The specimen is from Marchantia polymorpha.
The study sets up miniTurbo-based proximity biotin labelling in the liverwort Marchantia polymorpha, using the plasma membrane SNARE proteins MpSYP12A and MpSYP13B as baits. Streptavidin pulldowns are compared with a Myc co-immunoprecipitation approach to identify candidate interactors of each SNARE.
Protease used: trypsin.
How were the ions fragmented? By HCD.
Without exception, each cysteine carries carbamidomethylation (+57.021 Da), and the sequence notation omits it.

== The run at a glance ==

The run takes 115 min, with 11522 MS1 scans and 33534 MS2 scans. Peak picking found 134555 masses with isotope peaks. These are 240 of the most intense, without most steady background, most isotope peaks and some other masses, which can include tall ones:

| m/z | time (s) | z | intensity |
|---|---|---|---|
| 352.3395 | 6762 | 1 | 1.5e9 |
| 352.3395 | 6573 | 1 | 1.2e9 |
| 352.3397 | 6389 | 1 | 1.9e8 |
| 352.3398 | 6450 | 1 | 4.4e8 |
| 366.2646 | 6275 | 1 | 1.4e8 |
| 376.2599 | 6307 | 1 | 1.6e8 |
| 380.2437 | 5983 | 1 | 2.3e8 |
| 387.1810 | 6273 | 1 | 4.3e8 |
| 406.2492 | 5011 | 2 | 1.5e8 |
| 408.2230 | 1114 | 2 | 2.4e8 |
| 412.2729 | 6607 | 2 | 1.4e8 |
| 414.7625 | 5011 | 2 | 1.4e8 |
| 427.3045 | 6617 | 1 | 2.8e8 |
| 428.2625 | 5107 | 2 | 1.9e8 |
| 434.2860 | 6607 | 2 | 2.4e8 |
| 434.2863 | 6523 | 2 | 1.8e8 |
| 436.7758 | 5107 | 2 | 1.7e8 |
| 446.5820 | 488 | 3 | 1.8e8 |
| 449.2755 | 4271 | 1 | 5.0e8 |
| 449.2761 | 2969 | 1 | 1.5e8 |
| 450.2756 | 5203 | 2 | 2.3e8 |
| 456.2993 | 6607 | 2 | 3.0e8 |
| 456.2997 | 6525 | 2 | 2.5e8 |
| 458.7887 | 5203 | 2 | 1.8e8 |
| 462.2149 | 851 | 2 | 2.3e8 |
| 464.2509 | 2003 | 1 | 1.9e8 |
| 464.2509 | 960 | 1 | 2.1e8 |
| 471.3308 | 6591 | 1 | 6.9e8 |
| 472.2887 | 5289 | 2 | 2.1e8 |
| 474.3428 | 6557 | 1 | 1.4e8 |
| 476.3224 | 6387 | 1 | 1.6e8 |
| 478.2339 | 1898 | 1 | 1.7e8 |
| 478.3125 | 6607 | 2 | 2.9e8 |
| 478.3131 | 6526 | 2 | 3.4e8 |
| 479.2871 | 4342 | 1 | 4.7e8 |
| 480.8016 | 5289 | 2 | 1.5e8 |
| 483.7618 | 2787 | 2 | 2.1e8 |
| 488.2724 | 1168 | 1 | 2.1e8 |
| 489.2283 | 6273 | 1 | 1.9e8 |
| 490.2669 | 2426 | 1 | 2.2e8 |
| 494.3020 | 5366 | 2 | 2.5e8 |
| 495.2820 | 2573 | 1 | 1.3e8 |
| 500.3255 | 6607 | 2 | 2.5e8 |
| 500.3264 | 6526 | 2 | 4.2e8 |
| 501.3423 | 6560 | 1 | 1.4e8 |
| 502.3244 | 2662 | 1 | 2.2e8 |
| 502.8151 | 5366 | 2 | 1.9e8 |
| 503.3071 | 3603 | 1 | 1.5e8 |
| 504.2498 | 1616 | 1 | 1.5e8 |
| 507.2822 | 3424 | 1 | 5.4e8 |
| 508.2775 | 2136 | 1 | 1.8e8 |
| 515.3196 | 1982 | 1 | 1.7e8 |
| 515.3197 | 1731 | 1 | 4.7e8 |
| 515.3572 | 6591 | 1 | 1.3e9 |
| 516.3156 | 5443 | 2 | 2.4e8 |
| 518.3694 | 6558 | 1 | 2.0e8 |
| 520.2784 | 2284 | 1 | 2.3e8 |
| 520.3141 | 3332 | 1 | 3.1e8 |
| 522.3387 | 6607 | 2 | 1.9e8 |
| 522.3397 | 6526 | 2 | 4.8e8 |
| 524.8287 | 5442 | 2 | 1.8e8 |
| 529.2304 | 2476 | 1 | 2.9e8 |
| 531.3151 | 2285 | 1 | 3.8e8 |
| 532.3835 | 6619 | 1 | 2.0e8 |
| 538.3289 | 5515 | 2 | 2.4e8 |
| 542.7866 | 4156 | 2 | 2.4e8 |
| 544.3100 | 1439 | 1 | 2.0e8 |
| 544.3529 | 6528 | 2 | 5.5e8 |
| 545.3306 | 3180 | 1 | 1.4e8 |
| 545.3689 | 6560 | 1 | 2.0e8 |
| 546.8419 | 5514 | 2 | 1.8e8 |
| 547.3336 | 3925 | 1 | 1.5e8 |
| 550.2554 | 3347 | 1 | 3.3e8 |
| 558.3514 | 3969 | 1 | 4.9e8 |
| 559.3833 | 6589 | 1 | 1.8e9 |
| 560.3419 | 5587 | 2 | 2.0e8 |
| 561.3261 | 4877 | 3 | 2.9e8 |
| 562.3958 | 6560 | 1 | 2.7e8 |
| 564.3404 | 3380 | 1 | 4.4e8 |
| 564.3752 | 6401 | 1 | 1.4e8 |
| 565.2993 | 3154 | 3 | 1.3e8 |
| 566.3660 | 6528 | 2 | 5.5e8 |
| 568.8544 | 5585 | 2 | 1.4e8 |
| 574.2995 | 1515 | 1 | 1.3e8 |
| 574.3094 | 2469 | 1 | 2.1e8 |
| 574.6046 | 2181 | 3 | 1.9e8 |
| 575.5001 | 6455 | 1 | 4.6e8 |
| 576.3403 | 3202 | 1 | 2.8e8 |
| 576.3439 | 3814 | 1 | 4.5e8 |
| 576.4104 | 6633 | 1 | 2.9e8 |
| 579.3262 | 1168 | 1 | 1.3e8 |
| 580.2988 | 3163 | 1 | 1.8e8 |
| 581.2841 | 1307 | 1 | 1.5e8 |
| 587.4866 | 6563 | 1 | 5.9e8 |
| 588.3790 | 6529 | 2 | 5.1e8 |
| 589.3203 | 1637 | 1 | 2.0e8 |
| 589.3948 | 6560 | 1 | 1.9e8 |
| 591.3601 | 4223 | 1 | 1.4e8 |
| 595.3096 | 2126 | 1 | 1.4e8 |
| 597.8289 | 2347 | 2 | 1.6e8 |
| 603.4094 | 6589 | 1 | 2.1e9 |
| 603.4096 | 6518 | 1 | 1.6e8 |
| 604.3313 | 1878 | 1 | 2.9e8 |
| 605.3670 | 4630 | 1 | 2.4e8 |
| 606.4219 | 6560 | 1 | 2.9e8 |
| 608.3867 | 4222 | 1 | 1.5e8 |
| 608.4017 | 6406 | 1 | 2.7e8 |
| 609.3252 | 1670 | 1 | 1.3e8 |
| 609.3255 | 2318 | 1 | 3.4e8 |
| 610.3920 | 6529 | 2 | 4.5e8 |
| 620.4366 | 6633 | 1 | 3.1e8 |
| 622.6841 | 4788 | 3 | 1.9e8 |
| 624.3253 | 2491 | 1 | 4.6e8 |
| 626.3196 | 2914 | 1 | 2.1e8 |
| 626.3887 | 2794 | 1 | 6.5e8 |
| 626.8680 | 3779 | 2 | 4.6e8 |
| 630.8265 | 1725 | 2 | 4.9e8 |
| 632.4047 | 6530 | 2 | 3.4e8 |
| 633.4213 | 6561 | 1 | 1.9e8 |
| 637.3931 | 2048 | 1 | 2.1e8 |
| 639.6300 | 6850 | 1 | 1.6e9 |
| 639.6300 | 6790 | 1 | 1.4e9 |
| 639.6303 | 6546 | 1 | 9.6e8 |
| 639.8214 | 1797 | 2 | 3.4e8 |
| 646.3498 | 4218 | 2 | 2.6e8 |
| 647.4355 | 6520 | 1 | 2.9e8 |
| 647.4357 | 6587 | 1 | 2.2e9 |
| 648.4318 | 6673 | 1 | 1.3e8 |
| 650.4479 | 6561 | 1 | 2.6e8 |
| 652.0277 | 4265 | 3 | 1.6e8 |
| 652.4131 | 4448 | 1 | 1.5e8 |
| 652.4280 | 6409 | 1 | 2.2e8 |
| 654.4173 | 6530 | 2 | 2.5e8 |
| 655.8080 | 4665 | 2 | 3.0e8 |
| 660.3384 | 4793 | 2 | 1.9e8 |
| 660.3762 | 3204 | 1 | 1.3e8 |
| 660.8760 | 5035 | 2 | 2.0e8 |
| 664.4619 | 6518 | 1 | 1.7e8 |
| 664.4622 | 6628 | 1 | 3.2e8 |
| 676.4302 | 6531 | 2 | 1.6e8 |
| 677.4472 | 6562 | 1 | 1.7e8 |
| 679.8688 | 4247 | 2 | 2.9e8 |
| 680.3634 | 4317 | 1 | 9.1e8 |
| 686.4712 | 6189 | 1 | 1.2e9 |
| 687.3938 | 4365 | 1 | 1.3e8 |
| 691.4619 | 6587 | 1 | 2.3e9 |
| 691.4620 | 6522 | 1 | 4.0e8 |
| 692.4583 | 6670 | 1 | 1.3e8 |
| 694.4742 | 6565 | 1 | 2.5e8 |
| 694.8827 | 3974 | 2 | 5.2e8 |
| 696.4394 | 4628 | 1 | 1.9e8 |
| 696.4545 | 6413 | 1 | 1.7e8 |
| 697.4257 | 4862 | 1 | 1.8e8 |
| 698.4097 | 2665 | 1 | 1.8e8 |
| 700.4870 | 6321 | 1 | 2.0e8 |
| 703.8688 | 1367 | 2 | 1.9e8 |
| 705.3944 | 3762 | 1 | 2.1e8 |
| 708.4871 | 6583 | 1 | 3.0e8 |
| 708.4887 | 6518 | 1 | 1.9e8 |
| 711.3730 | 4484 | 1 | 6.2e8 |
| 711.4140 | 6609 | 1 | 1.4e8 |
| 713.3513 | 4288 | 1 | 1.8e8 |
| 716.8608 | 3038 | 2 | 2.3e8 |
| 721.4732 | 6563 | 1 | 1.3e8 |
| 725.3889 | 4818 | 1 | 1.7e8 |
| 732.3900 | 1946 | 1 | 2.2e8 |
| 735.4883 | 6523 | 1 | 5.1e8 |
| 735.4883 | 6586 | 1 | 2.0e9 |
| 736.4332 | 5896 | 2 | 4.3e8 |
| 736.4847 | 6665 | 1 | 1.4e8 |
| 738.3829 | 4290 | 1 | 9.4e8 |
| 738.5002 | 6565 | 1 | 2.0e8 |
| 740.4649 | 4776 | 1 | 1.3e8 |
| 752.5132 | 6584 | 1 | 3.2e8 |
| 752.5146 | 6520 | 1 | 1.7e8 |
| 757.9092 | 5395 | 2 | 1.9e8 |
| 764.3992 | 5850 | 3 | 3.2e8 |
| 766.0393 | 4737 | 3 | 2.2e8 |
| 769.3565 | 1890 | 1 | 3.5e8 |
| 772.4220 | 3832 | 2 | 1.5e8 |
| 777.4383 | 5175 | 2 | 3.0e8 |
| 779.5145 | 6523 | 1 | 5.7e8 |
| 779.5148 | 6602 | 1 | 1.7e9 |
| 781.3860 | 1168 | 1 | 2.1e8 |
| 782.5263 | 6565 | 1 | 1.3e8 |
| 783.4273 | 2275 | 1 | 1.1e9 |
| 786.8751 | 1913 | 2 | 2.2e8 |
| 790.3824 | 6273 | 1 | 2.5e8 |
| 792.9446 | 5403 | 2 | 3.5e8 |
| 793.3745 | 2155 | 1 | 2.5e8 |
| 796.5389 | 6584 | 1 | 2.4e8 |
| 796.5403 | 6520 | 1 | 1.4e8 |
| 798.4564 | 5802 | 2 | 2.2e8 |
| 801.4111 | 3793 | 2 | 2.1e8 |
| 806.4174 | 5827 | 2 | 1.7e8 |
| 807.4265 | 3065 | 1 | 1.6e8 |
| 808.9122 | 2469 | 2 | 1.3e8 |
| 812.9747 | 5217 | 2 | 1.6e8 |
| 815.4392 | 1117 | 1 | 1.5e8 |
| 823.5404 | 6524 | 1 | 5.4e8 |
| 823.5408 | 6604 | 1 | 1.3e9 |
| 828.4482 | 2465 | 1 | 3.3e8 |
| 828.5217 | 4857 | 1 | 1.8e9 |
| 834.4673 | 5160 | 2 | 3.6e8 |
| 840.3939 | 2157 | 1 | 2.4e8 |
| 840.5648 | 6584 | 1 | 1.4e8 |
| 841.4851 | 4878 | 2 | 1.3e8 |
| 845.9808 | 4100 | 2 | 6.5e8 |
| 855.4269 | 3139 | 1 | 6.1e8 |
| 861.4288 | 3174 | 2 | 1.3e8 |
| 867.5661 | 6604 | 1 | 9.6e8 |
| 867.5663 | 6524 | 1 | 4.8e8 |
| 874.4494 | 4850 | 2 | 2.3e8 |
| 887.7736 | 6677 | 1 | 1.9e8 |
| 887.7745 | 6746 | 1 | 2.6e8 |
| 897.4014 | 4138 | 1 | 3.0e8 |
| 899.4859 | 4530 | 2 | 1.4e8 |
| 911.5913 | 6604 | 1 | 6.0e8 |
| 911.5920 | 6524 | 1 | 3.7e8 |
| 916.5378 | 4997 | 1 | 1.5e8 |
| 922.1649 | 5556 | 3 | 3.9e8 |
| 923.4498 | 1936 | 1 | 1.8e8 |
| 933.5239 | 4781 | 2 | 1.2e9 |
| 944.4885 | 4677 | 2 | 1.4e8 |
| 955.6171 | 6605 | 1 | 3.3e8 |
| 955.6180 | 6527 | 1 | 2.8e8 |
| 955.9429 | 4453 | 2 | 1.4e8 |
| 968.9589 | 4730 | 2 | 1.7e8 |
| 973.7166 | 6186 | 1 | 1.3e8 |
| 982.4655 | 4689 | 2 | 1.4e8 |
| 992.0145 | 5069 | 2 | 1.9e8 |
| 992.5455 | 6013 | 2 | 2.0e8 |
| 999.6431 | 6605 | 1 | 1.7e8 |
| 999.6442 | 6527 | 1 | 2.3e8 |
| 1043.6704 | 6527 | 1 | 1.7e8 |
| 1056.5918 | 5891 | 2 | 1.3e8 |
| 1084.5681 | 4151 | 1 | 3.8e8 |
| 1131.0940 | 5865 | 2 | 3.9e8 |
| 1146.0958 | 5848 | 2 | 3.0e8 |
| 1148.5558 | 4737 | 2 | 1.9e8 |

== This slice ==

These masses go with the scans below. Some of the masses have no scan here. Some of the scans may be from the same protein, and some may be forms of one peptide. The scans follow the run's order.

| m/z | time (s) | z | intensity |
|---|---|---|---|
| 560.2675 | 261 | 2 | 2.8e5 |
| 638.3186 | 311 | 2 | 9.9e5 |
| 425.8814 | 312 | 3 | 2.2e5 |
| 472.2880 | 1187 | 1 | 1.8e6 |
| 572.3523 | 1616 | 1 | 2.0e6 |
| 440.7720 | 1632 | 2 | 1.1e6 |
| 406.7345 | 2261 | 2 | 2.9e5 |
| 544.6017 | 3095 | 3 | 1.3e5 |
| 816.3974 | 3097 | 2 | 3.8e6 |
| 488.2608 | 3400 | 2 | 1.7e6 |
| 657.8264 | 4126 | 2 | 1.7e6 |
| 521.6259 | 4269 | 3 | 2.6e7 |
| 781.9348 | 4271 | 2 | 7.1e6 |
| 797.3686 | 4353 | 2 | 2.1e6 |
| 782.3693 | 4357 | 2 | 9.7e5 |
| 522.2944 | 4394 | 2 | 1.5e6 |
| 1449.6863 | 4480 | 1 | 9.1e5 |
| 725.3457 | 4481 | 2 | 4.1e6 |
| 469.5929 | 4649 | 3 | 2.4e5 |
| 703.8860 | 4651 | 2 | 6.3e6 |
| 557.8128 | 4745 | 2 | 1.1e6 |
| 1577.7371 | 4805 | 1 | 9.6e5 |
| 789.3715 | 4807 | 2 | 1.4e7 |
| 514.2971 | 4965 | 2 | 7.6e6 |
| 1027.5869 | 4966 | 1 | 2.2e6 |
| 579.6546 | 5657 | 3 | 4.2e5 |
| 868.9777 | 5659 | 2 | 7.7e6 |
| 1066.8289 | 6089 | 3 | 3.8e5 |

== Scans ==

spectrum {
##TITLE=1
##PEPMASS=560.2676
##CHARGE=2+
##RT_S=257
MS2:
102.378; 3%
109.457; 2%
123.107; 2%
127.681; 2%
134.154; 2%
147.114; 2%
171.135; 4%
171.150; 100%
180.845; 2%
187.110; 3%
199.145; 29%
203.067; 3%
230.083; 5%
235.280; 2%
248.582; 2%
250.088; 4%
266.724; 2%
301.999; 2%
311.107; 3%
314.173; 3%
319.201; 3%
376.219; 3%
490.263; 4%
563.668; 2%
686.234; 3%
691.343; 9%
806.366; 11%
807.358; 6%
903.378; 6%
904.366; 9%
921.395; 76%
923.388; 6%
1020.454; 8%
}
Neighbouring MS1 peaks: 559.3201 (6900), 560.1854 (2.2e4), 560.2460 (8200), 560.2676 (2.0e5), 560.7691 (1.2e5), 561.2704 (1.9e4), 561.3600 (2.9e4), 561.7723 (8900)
Call: VVDDSNNGTAK
Confidence in the match: 0.99
Not ruled out: none close
Fragment matches: 171.150 -> a2, 921.395 -> y9, 199.145 -> b2, 806.366 -> y8, 691.343 -> y7, 904.366 -> y9-NH3, 1020.454 -> y10, 903.378 -> y9-H2O, 490.263 -> y5, 314.173 -> b3, 203.067 -> internal-DS, 319.201 -> y3, 376.219 -> y4, 147.114 -> y1

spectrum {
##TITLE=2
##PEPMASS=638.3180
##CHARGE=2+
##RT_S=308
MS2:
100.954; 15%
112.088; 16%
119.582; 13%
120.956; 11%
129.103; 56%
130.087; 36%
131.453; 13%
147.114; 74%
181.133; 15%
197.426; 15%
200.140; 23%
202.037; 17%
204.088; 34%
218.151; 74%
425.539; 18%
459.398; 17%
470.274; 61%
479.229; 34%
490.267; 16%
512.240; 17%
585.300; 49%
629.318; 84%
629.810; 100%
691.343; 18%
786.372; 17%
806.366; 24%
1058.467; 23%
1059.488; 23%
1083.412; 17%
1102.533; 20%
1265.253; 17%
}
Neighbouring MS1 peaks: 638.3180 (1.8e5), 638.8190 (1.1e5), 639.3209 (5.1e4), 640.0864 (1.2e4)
Against scan 1, this peptide measures about 156.10 Da heavier. The peaks in common include scan 1's y1, y5, y7 and y8. Moved by the same mass: that scan's b3 to 470.274 (b4 here).
Call: RVVDDSNNGTAK
Confidence in the match: 0.99
Not ruled out: none close
Fragment matches: 629.810 -> prec-NH3²⁺, 629.318 -> prec-H2O²⁺, 147.114 -> y1, 218.151 -> y2, 470.274 -> b4, 129.103 -> y1-H2O, 585.300 -> b5, 130.087 -> y1-NH3, 479.229 -> b9²⁺, 806.366 -> y8, 200.140 -> y2-H2O, 1058.467 -> b10, 691.343 -> y7, 786.372 -> b7, 112.088 -> imm R-NH3, 490.267 -> y5

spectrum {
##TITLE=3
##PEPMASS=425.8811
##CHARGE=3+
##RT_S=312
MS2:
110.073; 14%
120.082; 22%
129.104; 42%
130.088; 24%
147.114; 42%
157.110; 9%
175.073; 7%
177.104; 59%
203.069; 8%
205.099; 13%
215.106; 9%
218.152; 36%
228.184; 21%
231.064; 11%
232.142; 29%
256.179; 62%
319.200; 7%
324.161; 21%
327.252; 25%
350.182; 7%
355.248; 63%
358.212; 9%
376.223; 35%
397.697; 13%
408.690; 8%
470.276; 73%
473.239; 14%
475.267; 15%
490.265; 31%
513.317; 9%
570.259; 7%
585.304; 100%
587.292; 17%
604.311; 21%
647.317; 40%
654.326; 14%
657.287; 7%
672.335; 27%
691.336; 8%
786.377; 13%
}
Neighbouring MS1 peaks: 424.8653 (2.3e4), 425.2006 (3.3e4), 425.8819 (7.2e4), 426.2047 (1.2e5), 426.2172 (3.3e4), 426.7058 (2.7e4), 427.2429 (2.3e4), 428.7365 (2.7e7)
Same neutral mass as scan 2, at another charge and at about the same time. Recurring here: scan 2's b4, b5, b7, y1, y2, y5 and y7.
Call: RVVDDSNNGTAK
Confidence in the match: 0.99
Not ruled out: none close
Fragment matches: 585.304 -> b5, 470.276 -> b4, 355.248 -> b3, 256.179 -> b2, 147.114 -> y1, 129.104 -> y1-H2O, 218.152 -> y2, 376.223 -> y4, 490.265 -> y5, 672.335 -> b6, 327.252 -> a3, 130.088 -> y1-NH3, 120.082 -> b2-NH3²⁺, 604.311 -> y6, 228.184 -> a2, 473.239 -> y5-NH3, 654.326 -> b6-H2O, 786.377 -> b7, 231.064 -> internal-DD, 358.212 -> y4-H2O, 215.106 -> internal-VD, 203.069 -> internal-DS, 691.336 -> y7, 175.073 -> internal-DS-CO, 319.200 -> y3

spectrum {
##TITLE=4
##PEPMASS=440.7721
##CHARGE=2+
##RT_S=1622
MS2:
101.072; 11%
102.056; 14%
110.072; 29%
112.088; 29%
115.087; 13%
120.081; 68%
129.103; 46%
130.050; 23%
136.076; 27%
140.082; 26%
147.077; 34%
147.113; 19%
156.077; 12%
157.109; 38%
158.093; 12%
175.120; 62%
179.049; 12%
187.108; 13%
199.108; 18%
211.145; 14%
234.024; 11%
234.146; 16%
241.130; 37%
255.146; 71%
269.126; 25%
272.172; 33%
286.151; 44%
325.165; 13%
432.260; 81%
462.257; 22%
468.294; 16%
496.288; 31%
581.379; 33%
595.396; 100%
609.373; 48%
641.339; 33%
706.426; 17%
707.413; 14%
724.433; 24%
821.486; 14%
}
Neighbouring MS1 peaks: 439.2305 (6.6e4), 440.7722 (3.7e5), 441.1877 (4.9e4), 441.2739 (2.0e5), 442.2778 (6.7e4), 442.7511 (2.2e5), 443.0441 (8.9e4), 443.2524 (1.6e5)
Call: REPIIPR
Confidence in the match: 0.98
Not ruled out: none close
Fragment matches: 595.396 -> y5, 432.260 -> prec-NH3²⁺, 255.146 -> y2-NH3, 175.120 -> y1, 609.373 -> b5, 286.151 -> b2, 157.109 -> y1-H2O, 272.172 -> y2, 581.379 -> a5, 496.288 -> b4, 112.088 -> imm R-NH3, 269.126 -> b2-NH3, 724.433 -> y6, 706.426 -> b6, 468.294 -> a4, 211.145 -> internal-PI, 707.413 -> y6-NH3, 102.056 -> imm E, 158.093 -> y1-NH3

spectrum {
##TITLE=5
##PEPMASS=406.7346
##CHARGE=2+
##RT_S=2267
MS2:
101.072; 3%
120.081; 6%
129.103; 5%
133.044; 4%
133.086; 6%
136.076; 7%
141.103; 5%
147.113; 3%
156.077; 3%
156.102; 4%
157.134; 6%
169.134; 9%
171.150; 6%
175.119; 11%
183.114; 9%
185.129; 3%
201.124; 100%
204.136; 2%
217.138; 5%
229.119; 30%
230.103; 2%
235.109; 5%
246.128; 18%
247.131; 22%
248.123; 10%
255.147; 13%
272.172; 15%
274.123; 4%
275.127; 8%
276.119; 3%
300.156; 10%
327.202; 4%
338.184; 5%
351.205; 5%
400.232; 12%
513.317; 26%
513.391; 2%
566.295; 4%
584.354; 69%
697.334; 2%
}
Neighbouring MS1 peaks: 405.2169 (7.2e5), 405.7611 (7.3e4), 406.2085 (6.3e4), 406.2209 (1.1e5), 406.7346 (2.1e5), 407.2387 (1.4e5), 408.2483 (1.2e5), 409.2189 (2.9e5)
Call: DLALQPR
Confidence in the match: 0.98
Not ruled out: none close
Fragment matches: 201.124 -> a2, 584.354 -> y5, 229.119 -> b2, 513.317 -> y4, 272.172 -> y2, 255.147 -> y2-NH3, 400.232 -> y3, 175.119 -> y1, 300.156 -> b3, 157.134 -> internal-LA-CO, 101.072 -> imm Q, 185.129 -> internal-LA

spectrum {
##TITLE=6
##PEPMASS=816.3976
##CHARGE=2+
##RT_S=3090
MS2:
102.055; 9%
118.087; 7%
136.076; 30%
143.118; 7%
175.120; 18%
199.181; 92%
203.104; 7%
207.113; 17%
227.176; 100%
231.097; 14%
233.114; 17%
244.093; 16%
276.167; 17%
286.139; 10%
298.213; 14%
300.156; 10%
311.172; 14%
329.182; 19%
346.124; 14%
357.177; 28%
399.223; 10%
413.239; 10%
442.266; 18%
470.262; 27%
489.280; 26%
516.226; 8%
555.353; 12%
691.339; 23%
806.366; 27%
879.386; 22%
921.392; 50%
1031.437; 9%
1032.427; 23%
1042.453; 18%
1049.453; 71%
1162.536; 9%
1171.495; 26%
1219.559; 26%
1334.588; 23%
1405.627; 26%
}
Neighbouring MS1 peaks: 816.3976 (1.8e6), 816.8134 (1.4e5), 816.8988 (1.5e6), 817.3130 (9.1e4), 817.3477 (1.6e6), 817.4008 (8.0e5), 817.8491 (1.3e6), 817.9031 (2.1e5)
Call: ILADGIQDDSDNVTR
Confidence in the match: 0.99
Not ruled out: none close
Fragment matches: 227.176 -> b2, 199.181 -> a2, 1049.453 -> y9, 921.392 -> y8, 357.177 -> internal-IQD, 806.366 -> y7, 470.262 -> b5, 489.280 -> y4, 1219.559 -> y11, 1405.627 -> y13, 691.339 -> y6, 1032.427 -> y9-NH3, 1334.588 -> y12, 175.120 -> y1, 442.266 -> a5, 276.167 -> y2, 244.093 -> internal-QD, 298.213 -> b3, 300.156 -> internal-LAD, 413.239 -> b4, 286.139 -> internal-DGI, 1031.437 -> y9-H2O, 1162.536 -> y10, 516.226 -> y9-H2O²⁺

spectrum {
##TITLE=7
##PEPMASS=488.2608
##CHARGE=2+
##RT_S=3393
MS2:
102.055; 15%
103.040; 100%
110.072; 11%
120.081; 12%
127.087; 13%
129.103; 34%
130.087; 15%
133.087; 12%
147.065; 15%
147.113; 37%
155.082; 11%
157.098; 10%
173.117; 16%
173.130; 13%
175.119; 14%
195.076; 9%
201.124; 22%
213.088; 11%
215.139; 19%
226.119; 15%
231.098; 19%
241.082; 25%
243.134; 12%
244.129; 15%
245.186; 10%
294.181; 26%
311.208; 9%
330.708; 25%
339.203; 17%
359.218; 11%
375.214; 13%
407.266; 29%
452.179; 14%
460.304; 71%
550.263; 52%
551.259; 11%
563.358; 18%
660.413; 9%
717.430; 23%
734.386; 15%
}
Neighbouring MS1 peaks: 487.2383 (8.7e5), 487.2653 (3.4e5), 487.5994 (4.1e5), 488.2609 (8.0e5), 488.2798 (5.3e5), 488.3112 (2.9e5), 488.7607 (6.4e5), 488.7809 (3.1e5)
Call: EEGPGVLFK
Confidence in the match: 0.99
Not ruled out: none close
Fragment matches: 147.113 -> y1, 129.103 -> y1-H2O, 407.266 -> y3, 294.181 -> y2, 241.082 -> b2-H2O, 330.708 -> y6²⁺, 717.430 -> y7, 231.098 -> a2, 563.358 -> y5, 102.055 -> a1, 130.087 -> y1-NH3, 452.179 -> b5-H2O, 120.081 -> imm F, 359.218 -> y7²⁺, 660.413 -> y6

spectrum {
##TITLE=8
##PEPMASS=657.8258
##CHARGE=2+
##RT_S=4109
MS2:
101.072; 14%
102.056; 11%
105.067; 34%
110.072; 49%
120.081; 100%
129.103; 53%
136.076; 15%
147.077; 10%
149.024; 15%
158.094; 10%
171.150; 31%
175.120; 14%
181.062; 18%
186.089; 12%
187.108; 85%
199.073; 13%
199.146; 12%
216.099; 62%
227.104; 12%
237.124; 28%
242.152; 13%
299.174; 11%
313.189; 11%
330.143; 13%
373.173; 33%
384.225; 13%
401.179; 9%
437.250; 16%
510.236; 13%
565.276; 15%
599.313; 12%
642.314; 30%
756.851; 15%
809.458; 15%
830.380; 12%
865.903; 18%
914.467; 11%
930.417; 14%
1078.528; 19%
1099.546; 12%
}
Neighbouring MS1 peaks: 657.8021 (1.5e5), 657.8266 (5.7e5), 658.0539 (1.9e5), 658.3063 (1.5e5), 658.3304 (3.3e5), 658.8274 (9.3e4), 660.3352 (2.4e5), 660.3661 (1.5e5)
Call: SQNALGHLQEFA
Confidence in the match: 0.50
Not ruled out: none close
Fragment matches: 120.081 -> imm F, 216.099 -> b2, 110.072 -> imm H, 237.124 -> y2, 1078.528 -> b10, 101.072 -> imm Q, 199.073 -> b2-NH3, 330.143 -> b3, 242.152 -> internal-ALG, 1099.546 -> y10, 914.467 -> y8, 299.174 -> internal-NAL, 102.056 -> imm E, 401.179 -> b4

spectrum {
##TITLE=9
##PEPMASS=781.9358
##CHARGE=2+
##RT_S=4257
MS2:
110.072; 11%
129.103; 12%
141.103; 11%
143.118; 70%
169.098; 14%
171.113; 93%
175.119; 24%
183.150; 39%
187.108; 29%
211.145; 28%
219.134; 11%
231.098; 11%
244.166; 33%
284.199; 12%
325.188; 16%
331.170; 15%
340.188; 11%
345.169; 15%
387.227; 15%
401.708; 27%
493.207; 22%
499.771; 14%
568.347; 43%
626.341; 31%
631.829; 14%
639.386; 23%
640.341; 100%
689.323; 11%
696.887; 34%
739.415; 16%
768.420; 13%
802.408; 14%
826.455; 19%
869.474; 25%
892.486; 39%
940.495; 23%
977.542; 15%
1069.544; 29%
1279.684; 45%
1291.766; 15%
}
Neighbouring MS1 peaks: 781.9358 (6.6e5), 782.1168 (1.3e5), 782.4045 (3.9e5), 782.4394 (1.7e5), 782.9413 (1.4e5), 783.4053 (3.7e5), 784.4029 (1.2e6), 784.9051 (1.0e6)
Call: AVLPIENSLGGSIHR
Confidence in the match: 0.99
Not ruled out: none close
Fragment matches: 640.341 -> y12²⁺, 171.113 -> b2, 143.118 -> a2, 1279.684 -> y12, 183.150 -> internal-LP-CO, 696.887 -> y13²⁺, 626.341 -> y6, 1069.544 -> y10, 211.145 -> internal-LP, 175.119 -> y1, 940.495 -> y9, 826.455 -> y8, 739.415 -> y7, 977.542 -> b10-NH3, 631.829 -> y12-NH3²⁺, 284.199 -> b3, 340.188 -> internal-PIE, 110.072 -> imm H

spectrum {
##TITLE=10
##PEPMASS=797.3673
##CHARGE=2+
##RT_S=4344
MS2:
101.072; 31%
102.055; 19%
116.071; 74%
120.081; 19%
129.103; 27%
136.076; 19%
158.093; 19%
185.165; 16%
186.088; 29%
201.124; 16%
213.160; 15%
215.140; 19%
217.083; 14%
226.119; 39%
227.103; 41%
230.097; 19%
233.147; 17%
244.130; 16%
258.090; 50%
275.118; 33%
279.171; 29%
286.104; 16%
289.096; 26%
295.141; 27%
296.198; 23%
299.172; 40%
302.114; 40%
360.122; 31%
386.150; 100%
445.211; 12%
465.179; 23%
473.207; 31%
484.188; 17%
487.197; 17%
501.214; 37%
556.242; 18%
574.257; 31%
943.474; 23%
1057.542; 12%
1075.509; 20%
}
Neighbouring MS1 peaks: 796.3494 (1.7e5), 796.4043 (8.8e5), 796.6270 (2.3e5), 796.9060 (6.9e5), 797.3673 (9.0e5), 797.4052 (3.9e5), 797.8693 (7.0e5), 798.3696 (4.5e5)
Call: VLGSYPM(+15.99)DITPCQP
Confidence in the match: 0.90
Not ruled out: none close
Fragment matches: 386.150 -> y3-H2O, 116.071 -> y1, 227.103 -> y2-NH3, 226.119 -> y2-H2O, 501.214 -> y4, 101.072 -> imm Q, 574.257 -> internal-PM(+15.99)DIT, 473.207 -> internal-PM(+15.99)DI, 360.122 -> internal-PM(+15.99)D, 1075.509 -> b10-H2O, 136.076 -> imm Y, 487.197 -> internal-TPCQ, 484.188 -> y4-NH3, 244.130 -> y2, 185.165 -> a2, 213.160 -> b2

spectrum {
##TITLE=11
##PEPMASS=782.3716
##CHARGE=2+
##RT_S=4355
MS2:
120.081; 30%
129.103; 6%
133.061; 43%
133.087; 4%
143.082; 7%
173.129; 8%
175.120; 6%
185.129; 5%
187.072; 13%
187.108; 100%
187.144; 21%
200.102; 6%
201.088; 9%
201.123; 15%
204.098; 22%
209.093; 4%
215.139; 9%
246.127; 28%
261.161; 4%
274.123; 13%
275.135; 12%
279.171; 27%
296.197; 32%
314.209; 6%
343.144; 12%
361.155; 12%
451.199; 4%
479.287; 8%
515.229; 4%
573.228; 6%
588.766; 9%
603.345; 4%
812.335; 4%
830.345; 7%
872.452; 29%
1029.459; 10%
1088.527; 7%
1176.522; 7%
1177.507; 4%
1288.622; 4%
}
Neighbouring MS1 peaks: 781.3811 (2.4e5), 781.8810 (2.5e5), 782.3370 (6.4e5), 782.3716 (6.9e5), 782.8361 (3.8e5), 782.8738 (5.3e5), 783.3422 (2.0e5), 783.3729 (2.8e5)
Call: EAVDDTAGAAQFIAAN
Confidence in the match: 0.90
Not ruled out: none close
Fragment matches: 133.061 -> y1, 120.081 -> imm F, 204.098 -> y2, 187.072 -> y2-NH3, 275.135 -> y3, 1029.459 -> b11, 201.088 -> b2, 1176.522 -> b12, 200.102 -> internal-AGA

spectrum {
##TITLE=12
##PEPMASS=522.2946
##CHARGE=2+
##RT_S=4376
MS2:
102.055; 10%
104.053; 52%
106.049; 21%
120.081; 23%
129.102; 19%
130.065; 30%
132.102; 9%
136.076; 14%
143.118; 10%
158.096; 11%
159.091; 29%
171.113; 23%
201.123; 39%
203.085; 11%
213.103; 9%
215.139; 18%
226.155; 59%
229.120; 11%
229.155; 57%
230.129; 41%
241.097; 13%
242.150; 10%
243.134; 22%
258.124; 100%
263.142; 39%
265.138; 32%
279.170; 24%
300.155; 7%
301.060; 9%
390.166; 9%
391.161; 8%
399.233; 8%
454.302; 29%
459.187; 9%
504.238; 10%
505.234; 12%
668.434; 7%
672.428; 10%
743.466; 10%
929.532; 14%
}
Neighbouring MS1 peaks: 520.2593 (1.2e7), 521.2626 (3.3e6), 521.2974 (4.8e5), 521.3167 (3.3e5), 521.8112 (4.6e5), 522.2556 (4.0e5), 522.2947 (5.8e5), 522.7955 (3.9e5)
Call: DLM(+15.99)TLPKPL
Confidence in the match: 0.99
Not ruled out: none close
Fragment matches: 229.155 -> y2, 104.053 -> imm M, 201.123 -> a2, 454.302 -> y4, 229.120 -> b2, 459.187 -> b4-H2O, 132.102 -> y1, 399.233 -> y7-H2O²⁺, 668.434 -> y6

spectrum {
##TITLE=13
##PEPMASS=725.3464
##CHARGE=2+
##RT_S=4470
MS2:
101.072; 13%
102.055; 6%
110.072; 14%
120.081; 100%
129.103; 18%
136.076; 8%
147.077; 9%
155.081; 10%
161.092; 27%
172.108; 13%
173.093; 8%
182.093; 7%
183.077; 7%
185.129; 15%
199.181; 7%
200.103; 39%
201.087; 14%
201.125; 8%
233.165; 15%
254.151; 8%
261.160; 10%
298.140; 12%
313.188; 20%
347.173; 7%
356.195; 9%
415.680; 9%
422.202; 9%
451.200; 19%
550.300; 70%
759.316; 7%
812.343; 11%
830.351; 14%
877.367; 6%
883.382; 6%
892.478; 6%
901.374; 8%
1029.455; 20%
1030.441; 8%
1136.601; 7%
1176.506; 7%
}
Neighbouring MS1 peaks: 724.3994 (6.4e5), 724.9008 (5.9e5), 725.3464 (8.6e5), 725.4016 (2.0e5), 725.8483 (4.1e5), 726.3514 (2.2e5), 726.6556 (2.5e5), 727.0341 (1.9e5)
Compared with scan 11, this peptide measures about 114.05 Da lighter. Shared peaks include scan 11's b2, b11 and b12.
Call: EAVDDTAGAAQFIAA
Confidence in the match: 0.99
Not ruled out: none close
Fragment matches: 120.081 -> imm F, 200.103 -> internal-AGA, 161.092 -> y2, 1029.455 -> b11, 830.351 -> b9, 201.087 -> b2, 101.072 -> imm Q, 812.343 -> b9-H2O, 173.093 -> a2, 901.374 -> b10, 1176.506 -> b12, 759.316 -> b8, 347.173 -> internal-AQF, 183.077 -> b2-H2O, 883.382 -> b10-H2O, 102.055 -> a1

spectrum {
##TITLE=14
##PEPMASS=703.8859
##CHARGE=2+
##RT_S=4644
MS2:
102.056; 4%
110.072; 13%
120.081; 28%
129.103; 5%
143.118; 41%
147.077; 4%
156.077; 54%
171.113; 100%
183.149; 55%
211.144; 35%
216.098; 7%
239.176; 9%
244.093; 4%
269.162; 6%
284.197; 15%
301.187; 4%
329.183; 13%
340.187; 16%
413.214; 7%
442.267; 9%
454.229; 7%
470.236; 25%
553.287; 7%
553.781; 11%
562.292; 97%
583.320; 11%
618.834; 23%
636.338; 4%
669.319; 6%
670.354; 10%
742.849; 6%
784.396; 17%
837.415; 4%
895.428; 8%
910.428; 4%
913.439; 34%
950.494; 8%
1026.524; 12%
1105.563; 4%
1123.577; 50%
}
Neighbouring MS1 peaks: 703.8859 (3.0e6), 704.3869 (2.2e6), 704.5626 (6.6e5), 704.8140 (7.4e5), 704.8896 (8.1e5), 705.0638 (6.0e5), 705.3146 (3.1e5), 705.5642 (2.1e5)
Relative to scan 9, this peptide measures about 156.10 Da lighter. The peaks in common include scan 9's b2 and b3. Shifted by that mass: scan 9's y6 to 470.236 (y5 here), y7 to 583.320 (y6 here), y8 to 670.354 (y7 here), y9 to 784.396 (y8 here), y10 to 913.439 (y9 here).
Call: AVLPIENSLGGSIH
Confidence in the match: 0.99
Not ruled out: none close
Fragment matches: 171.113 -> b2, 562.292 -> y11²⁺, 183.149 -> internal-LP-CO, 156.077 -> y1, 1123.577 -> y11, 143.118 -> a2, 211.144 -> internal-LP, 913.439 -> y9, 470.236 -> y5, 618.834 -> y12²⁺, 784.396 -> y8, 340.187 -> internal-PIE, 284.197 -> b3, 110.072 -> imm H, 1026.524 -> y10, 583.320 -> y6, 553.781 -> y11-NH3²⁺, 670.354 -> y7, 895.428 -> y9-H2O, 553.287 -> y11-H2O²⁺, 454.229 -> internal-PIEN, 413.214 -> y4, 216.098 -> internal-EN-CO, 269.162 -> y2, 1105.563 -> y11-H2O, 102.056 -> imm E, 244.093 -> internal-EN

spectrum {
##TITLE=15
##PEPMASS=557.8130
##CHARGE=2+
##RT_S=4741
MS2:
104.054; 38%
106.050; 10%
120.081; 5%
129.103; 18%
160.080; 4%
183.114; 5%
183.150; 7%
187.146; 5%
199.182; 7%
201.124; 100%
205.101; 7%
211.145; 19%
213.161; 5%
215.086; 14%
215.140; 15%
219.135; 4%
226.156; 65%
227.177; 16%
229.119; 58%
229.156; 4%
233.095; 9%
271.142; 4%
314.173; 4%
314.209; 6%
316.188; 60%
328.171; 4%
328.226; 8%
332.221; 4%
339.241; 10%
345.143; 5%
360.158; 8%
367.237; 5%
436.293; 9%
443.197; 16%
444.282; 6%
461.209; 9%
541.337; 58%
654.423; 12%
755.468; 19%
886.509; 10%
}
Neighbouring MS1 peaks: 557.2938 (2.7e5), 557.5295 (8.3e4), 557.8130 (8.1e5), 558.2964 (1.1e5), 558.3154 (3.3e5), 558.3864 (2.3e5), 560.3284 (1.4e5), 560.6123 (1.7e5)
Call: DLMTLPKPLS
Confidence in the match: 0.99
Not ruled out: none close
Fragment matches: 201.124 -> a2, 226.156 -> internal-PK, 316.188 -> y3, 541.337 -> y5, 229.119 -> b2, 104.054 -> imm M, 211.145 -> internal-LP, 755.468 -> y7, 443.197 -> b4-H2O, 215.140 -> internal-TL, 215.086 -> internal-MT-H2O, 654.423 -> y6, 339.241 -> internal-LPK, 886.509 -> y8, 106.050 -> y1, 436.293 -> internal-LPKP, 233.095 -> internal-MT, 461.209 -> b4, 360.158 -> b3, 205.101 -> internal-MT-CO, 183.150 -> internal-LP-CO, 444.282 -> y4, 187.146 -> internal-TL-CO, 219.135 -> y2

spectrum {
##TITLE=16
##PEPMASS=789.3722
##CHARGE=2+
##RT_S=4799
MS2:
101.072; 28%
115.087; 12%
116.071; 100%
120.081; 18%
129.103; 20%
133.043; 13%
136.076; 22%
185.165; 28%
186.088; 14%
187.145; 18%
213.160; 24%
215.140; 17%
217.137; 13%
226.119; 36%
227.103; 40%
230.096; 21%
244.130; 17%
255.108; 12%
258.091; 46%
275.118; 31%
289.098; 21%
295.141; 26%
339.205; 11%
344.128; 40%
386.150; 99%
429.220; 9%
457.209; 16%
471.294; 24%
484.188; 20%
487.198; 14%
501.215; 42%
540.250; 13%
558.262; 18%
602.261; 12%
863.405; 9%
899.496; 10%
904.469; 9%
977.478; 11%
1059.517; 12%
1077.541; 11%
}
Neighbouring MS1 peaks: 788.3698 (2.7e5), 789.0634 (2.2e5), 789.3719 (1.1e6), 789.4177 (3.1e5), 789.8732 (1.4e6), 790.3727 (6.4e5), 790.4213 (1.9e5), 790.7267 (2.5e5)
Relative to scan 10, the neutral mass is about 15.99 Da lighter. Shared peaks include scan 10's b2, y1, y2 and y4.
Call: VLGSYPMDITPCQP
Confidence in the match: 0.90
Not ruled out: none close
Fragment matches: 116.071 -> y1, 386.150 -> y3-H2O, 501.215 -> y4, 227.103 -> y2-NH3, 344.128 -> internal-PMD, 226.119 -> y2-H2O, 185.165 -> a2, 101.072 -> imm Q, 213.160 -> b2, 136.076 -> imm Y, 484.188 -> y4-NH3, 558.262 -> internal-PMDIT, 244.130 -> y2, 487.198 -> internal-TPCQ, 133.043 -> imm C(cam), 602.261 -> y5, 1059.517 -> b10-H2O, 339.205 -> b4-H2O, 1077.541 -> b10, 863.405 -> b8

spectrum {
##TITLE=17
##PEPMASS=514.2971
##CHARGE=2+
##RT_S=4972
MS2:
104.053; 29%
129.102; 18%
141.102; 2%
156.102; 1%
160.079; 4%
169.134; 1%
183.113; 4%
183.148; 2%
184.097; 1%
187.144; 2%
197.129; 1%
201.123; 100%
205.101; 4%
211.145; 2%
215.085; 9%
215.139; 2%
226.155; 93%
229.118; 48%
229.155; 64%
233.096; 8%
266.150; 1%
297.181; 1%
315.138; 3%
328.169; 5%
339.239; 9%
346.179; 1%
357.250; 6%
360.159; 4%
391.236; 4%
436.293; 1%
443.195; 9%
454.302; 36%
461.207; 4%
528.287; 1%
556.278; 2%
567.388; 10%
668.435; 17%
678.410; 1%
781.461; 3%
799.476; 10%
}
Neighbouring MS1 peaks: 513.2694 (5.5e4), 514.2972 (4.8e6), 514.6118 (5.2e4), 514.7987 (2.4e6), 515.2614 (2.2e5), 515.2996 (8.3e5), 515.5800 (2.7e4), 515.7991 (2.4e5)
Against scan 12, the neutral mass is about 15.99 Da lighter. Shared peaks include that scan's b2, y2, y4 and y6.
Call: DLMTLPKPL
Confidence in the match: 0.99
Not ruled out: none close
Fragment matches: 201.123 -> a2, 226.155 -> internal-PK, 229.155 -> y2, 229.118 -> b2, 454.302 -> y4, 104.053 -> imm M, 668.435 -> y6, 567.388 -> y5, 799.476 -> y7, 443.195 -> b4-H2O, 339.239 -> y3-H2O, 215.085 -> internal-MT-H2O, 233.096 -> internal-MT, 357.250 -> y3, 328.169 -> internal-LMT-H2O, 205.101 -> internal-MT-CO, 391.236 -> y7-H2O²⁺, 461.207 -> b4, 360.159 -> b3, 781.461 -> y7-H2O, 211.145 -> y2-H2O, 187.144 -> internal-TL-CO, 215.139 -> internal-TL, 556.278 -> b5-H2O, 436.293 -> y4-H2O, 197.129 -> internal-TL-H2O, 346.179 -> internal-LMT

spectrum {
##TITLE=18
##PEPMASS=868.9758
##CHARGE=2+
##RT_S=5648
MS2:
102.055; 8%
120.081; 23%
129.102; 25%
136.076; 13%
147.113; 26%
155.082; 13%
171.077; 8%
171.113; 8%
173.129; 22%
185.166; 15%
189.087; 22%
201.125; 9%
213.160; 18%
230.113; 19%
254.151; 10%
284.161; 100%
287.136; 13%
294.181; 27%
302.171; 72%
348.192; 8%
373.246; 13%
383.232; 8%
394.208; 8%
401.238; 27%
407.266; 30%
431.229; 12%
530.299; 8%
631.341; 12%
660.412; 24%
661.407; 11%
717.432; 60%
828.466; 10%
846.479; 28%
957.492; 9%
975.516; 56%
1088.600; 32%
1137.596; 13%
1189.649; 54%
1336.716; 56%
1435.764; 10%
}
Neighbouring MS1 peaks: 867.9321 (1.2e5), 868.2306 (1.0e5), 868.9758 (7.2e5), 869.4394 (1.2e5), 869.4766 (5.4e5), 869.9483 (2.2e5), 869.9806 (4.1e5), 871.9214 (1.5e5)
Relative to scan 7, the neutral mass is about 761.43 Da heavier. Recurring here: that scan's y1, y2, y3, y6 and y7.
Call: TSIVFTLEEGPGVLFK
Confidence in the match: 0.99
Not ruled out: none close
Fragment matches: 284.161 -> b3-H2O, 302.171 -> b3, 717.432 -> y7, 975.516 -> y9, 1336.716 -> y12, 1189.649 -> y11, 1088.600 -> y10, 407.266 -> y3, 846.479 -> y8, 294.181 -> y2, 401.238 -> b4, 147.113 -> y1, 129.102 -> y1-H2O, 660.412 -> y6, 120.081 -> imm F, 173.129 -> internal-SI-CO, 189.087 -> b2, 213.160 -> internal-IV, 185.166 -> internal-IV-CO, 373.246 -> a4, 155.082 -> internal-GP, 631.341 -> b6-H2O, 254.151 -> internal-PGV, 828.466 -> y8-H2O, 201.125 -> internal-SI, 530.299 -> b5-H2O, 383.232 -> b4-H2O, 102.055 -> imm E, 348.192 -> internal-VFT, 171.077 -> b2-H2O

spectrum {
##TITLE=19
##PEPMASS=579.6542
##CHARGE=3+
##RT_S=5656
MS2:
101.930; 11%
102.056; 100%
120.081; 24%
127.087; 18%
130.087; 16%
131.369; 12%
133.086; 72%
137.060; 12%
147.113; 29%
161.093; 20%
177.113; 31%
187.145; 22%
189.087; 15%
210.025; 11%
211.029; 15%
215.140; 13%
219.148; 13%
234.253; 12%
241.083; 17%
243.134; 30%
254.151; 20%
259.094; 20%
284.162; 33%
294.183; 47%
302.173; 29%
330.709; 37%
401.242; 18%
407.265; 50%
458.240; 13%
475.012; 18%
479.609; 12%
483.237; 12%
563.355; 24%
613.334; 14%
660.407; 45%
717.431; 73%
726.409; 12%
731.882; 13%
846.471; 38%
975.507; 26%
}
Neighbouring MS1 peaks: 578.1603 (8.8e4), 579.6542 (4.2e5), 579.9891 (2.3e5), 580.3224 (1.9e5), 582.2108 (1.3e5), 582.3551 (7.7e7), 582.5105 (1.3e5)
The same neutral mass as scan 18, at another charge and at about the same time. The peaks in common include scan 18's b4, y1, y2, y3, y6, y7, y8 and y9.
Call: TSIVFTLEEGPGVLFK
Confidence in the match: 0.99
Not ruled out: none close
Fragment matches: 102.056 -> imm E, 717.431 -> y7, 407.265 -> y3, 294.183 -> y2, 660.407 -> y6, 846.471 -> y8, 330.709 -> y6²⁺, 284.162 -> b3-H2O, 243.134 -> internal-LE, 147.113 -> y1, 302.173 -> b3, 975.507 -> y9, 120.081 -> imm F, 563.355 -> y5, 187.145 -> internal-TL-CO, 259.094 -> internal-EE, 254.151 -> internal-PGV, 161.093 -> a2, 401.242 -> b4, 241.083 -> internal-EE-H2O, 130.087 -> y1-NH3, 189.087 -> b2, 215.140 -> internal-TL

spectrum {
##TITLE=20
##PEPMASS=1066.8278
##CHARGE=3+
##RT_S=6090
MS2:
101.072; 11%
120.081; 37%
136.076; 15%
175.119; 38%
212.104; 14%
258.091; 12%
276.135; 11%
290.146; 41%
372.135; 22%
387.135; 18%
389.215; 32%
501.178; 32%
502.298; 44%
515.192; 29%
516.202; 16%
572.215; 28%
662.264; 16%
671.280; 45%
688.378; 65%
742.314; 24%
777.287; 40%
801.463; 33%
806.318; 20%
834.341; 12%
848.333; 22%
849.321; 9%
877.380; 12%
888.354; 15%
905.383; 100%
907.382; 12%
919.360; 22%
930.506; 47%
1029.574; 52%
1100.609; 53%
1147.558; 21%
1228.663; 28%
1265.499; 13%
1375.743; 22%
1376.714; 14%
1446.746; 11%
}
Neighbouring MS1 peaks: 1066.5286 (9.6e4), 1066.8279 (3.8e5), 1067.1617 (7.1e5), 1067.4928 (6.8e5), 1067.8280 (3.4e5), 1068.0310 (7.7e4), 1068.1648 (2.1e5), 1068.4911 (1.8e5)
Call: AYPNCEAVPCEQFDAAFQAVELWLVDR
Confidence in the match: 0.99
Not ruled out: none close
Fragment matches: 905.383 -> b8, 688.378 -> y5, 1100.609 -> y9, 1029.574 -> y8, 930.506 -> y7, 671.280 -> internal-PNCEAV, 502.298 -> y4, 290.146 -> y2, 777.287 -> internal-PCEQFD, 175.119 -> y1, 120.081 -> imm F, 801.463 -> y6, 501.178 -> internal-PNCE, 389.215 -> y3, 515.192 -> internal-PCEQ, 572.215 -> internal-PNCEA, 1228.663 -> y10, 1375.743 -> y11, 372.135 -> internal-PNC, 1147.558 -> y19²⁺, 806.318 -> b7, 387.135 -> internal-PCE, 662.264 -> internal-PCEQF, 888.354 -> b8-NH3, 136.076 -> imm Y, 212.104 -> internal-PN, 258.091 -> internal-PC, 101.072 -> imm Q, 276.135 -> internal-QF

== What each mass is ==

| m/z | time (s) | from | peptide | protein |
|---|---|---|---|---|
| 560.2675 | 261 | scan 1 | VVDDSNNGTAK | arogenate dehydratase (A0A176VK31) |
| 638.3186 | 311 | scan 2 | RVVDDSNNGTAK | arogenate dehydratase (A0A176VK31) |
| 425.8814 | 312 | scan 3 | RVVDDSNNGTAK | arogenate dehydratase (A0A176VK31) |
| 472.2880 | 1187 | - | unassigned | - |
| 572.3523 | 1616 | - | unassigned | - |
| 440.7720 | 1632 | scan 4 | REPIIPR | arogenate dehydratase (A0A176VK31) |
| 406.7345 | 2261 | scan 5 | DLALQPR | arogenate dehydratase (A0A176VK31) |
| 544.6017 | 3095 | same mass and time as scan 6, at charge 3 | ILADGIQDDSDNVTR | arogenate dehydratase (A0A176VK31) |
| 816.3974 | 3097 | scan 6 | ILADGIQDDSDNVTR | arogenate dehydratase (A0A176VK31) |
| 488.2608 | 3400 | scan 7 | EEGPGVLFK | arogenate dehydratase (A0A176VK31) |
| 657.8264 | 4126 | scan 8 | SQNALGHLQEFA (uncertain) | arogenate dehydratase (A0A176VK31), if the peptide is right |
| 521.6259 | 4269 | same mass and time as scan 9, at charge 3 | AVLPIENSLGGSIHR | arogenate dehydratase (A0A176VK31) |
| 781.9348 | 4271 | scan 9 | AVLPIENSLGGSIHR | arogenate dehydratase (A0A176VK31) |
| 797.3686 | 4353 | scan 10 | VLGSYPM(+15.99)DITPCQP | arogenate dehydratase (A0A176VK31) |
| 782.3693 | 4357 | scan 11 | EAVDDTAGAAQFIAAN | arogenate dehydratase (A0A176VK31) |
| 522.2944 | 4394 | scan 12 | DLM(+15.99)TLPKPL | arogenate dehydratase (A0A176VK31) |
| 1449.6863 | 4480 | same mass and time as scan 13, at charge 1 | EAVDDTAGAAQFIAA | arogenate dehydratase (A0A176VK31) |
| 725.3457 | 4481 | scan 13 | EAVDDTAGAAQFIAA | arogenate dehydratase (A0A176VK31) |
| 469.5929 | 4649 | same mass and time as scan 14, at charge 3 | AVLPIENSLGGSIH | arogenate dehydratase (A0A176VK31) |
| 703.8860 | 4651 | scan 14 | AVLPIENSLGGSIH | arogenate dehydratase (A0A176VK31) |
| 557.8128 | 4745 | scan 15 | DLMTLPKPLS | arogenate dehydratase (A0A176VK31) |
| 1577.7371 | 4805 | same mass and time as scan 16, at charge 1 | VLGSYPMDITPCQP | arogenate dehydratase (A0A176VK31) |
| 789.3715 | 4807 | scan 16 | VLGSYPMDITPCQP | arogenate dehydratase (A0A176VK31) |
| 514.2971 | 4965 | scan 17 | DLMTLPKPL | arogenate dehydratase (A0A176VK31) |
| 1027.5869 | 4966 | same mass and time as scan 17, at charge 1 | DLMTLPKPL | arogenate dehydratase (A0A176VK31) |
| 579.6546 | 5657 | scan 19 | TSIVFTLEEGPGVLFK | arogenate dehydratase (A0A176VK31) |
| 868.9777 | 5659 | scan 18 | TSIVFTLEEGPGVLFK | arogenate dehydratase (A0A176VK31) |
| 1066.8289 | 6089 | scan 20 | AYPNCEAVPCEQFDAAFQAVELWLVDR | arogenate dehydratase (A0A176VK31) |

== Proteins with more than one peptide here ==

- Scans 1, 2, 3, 4, 5, 6, 7, 9, 10, 11, 12, 13, 14, 15, 16, 17, 18, 19 and 20: 15 peptides of arogenate dehydratase (AXG93_868s1220, A0A176VK31). These scans cover residues 125-134, 137-143, 167-208, 268-283, 304-318, 324-330, 337-352, 418-429 and 464-477 of its 477 residues. Scan 8 may belong here too.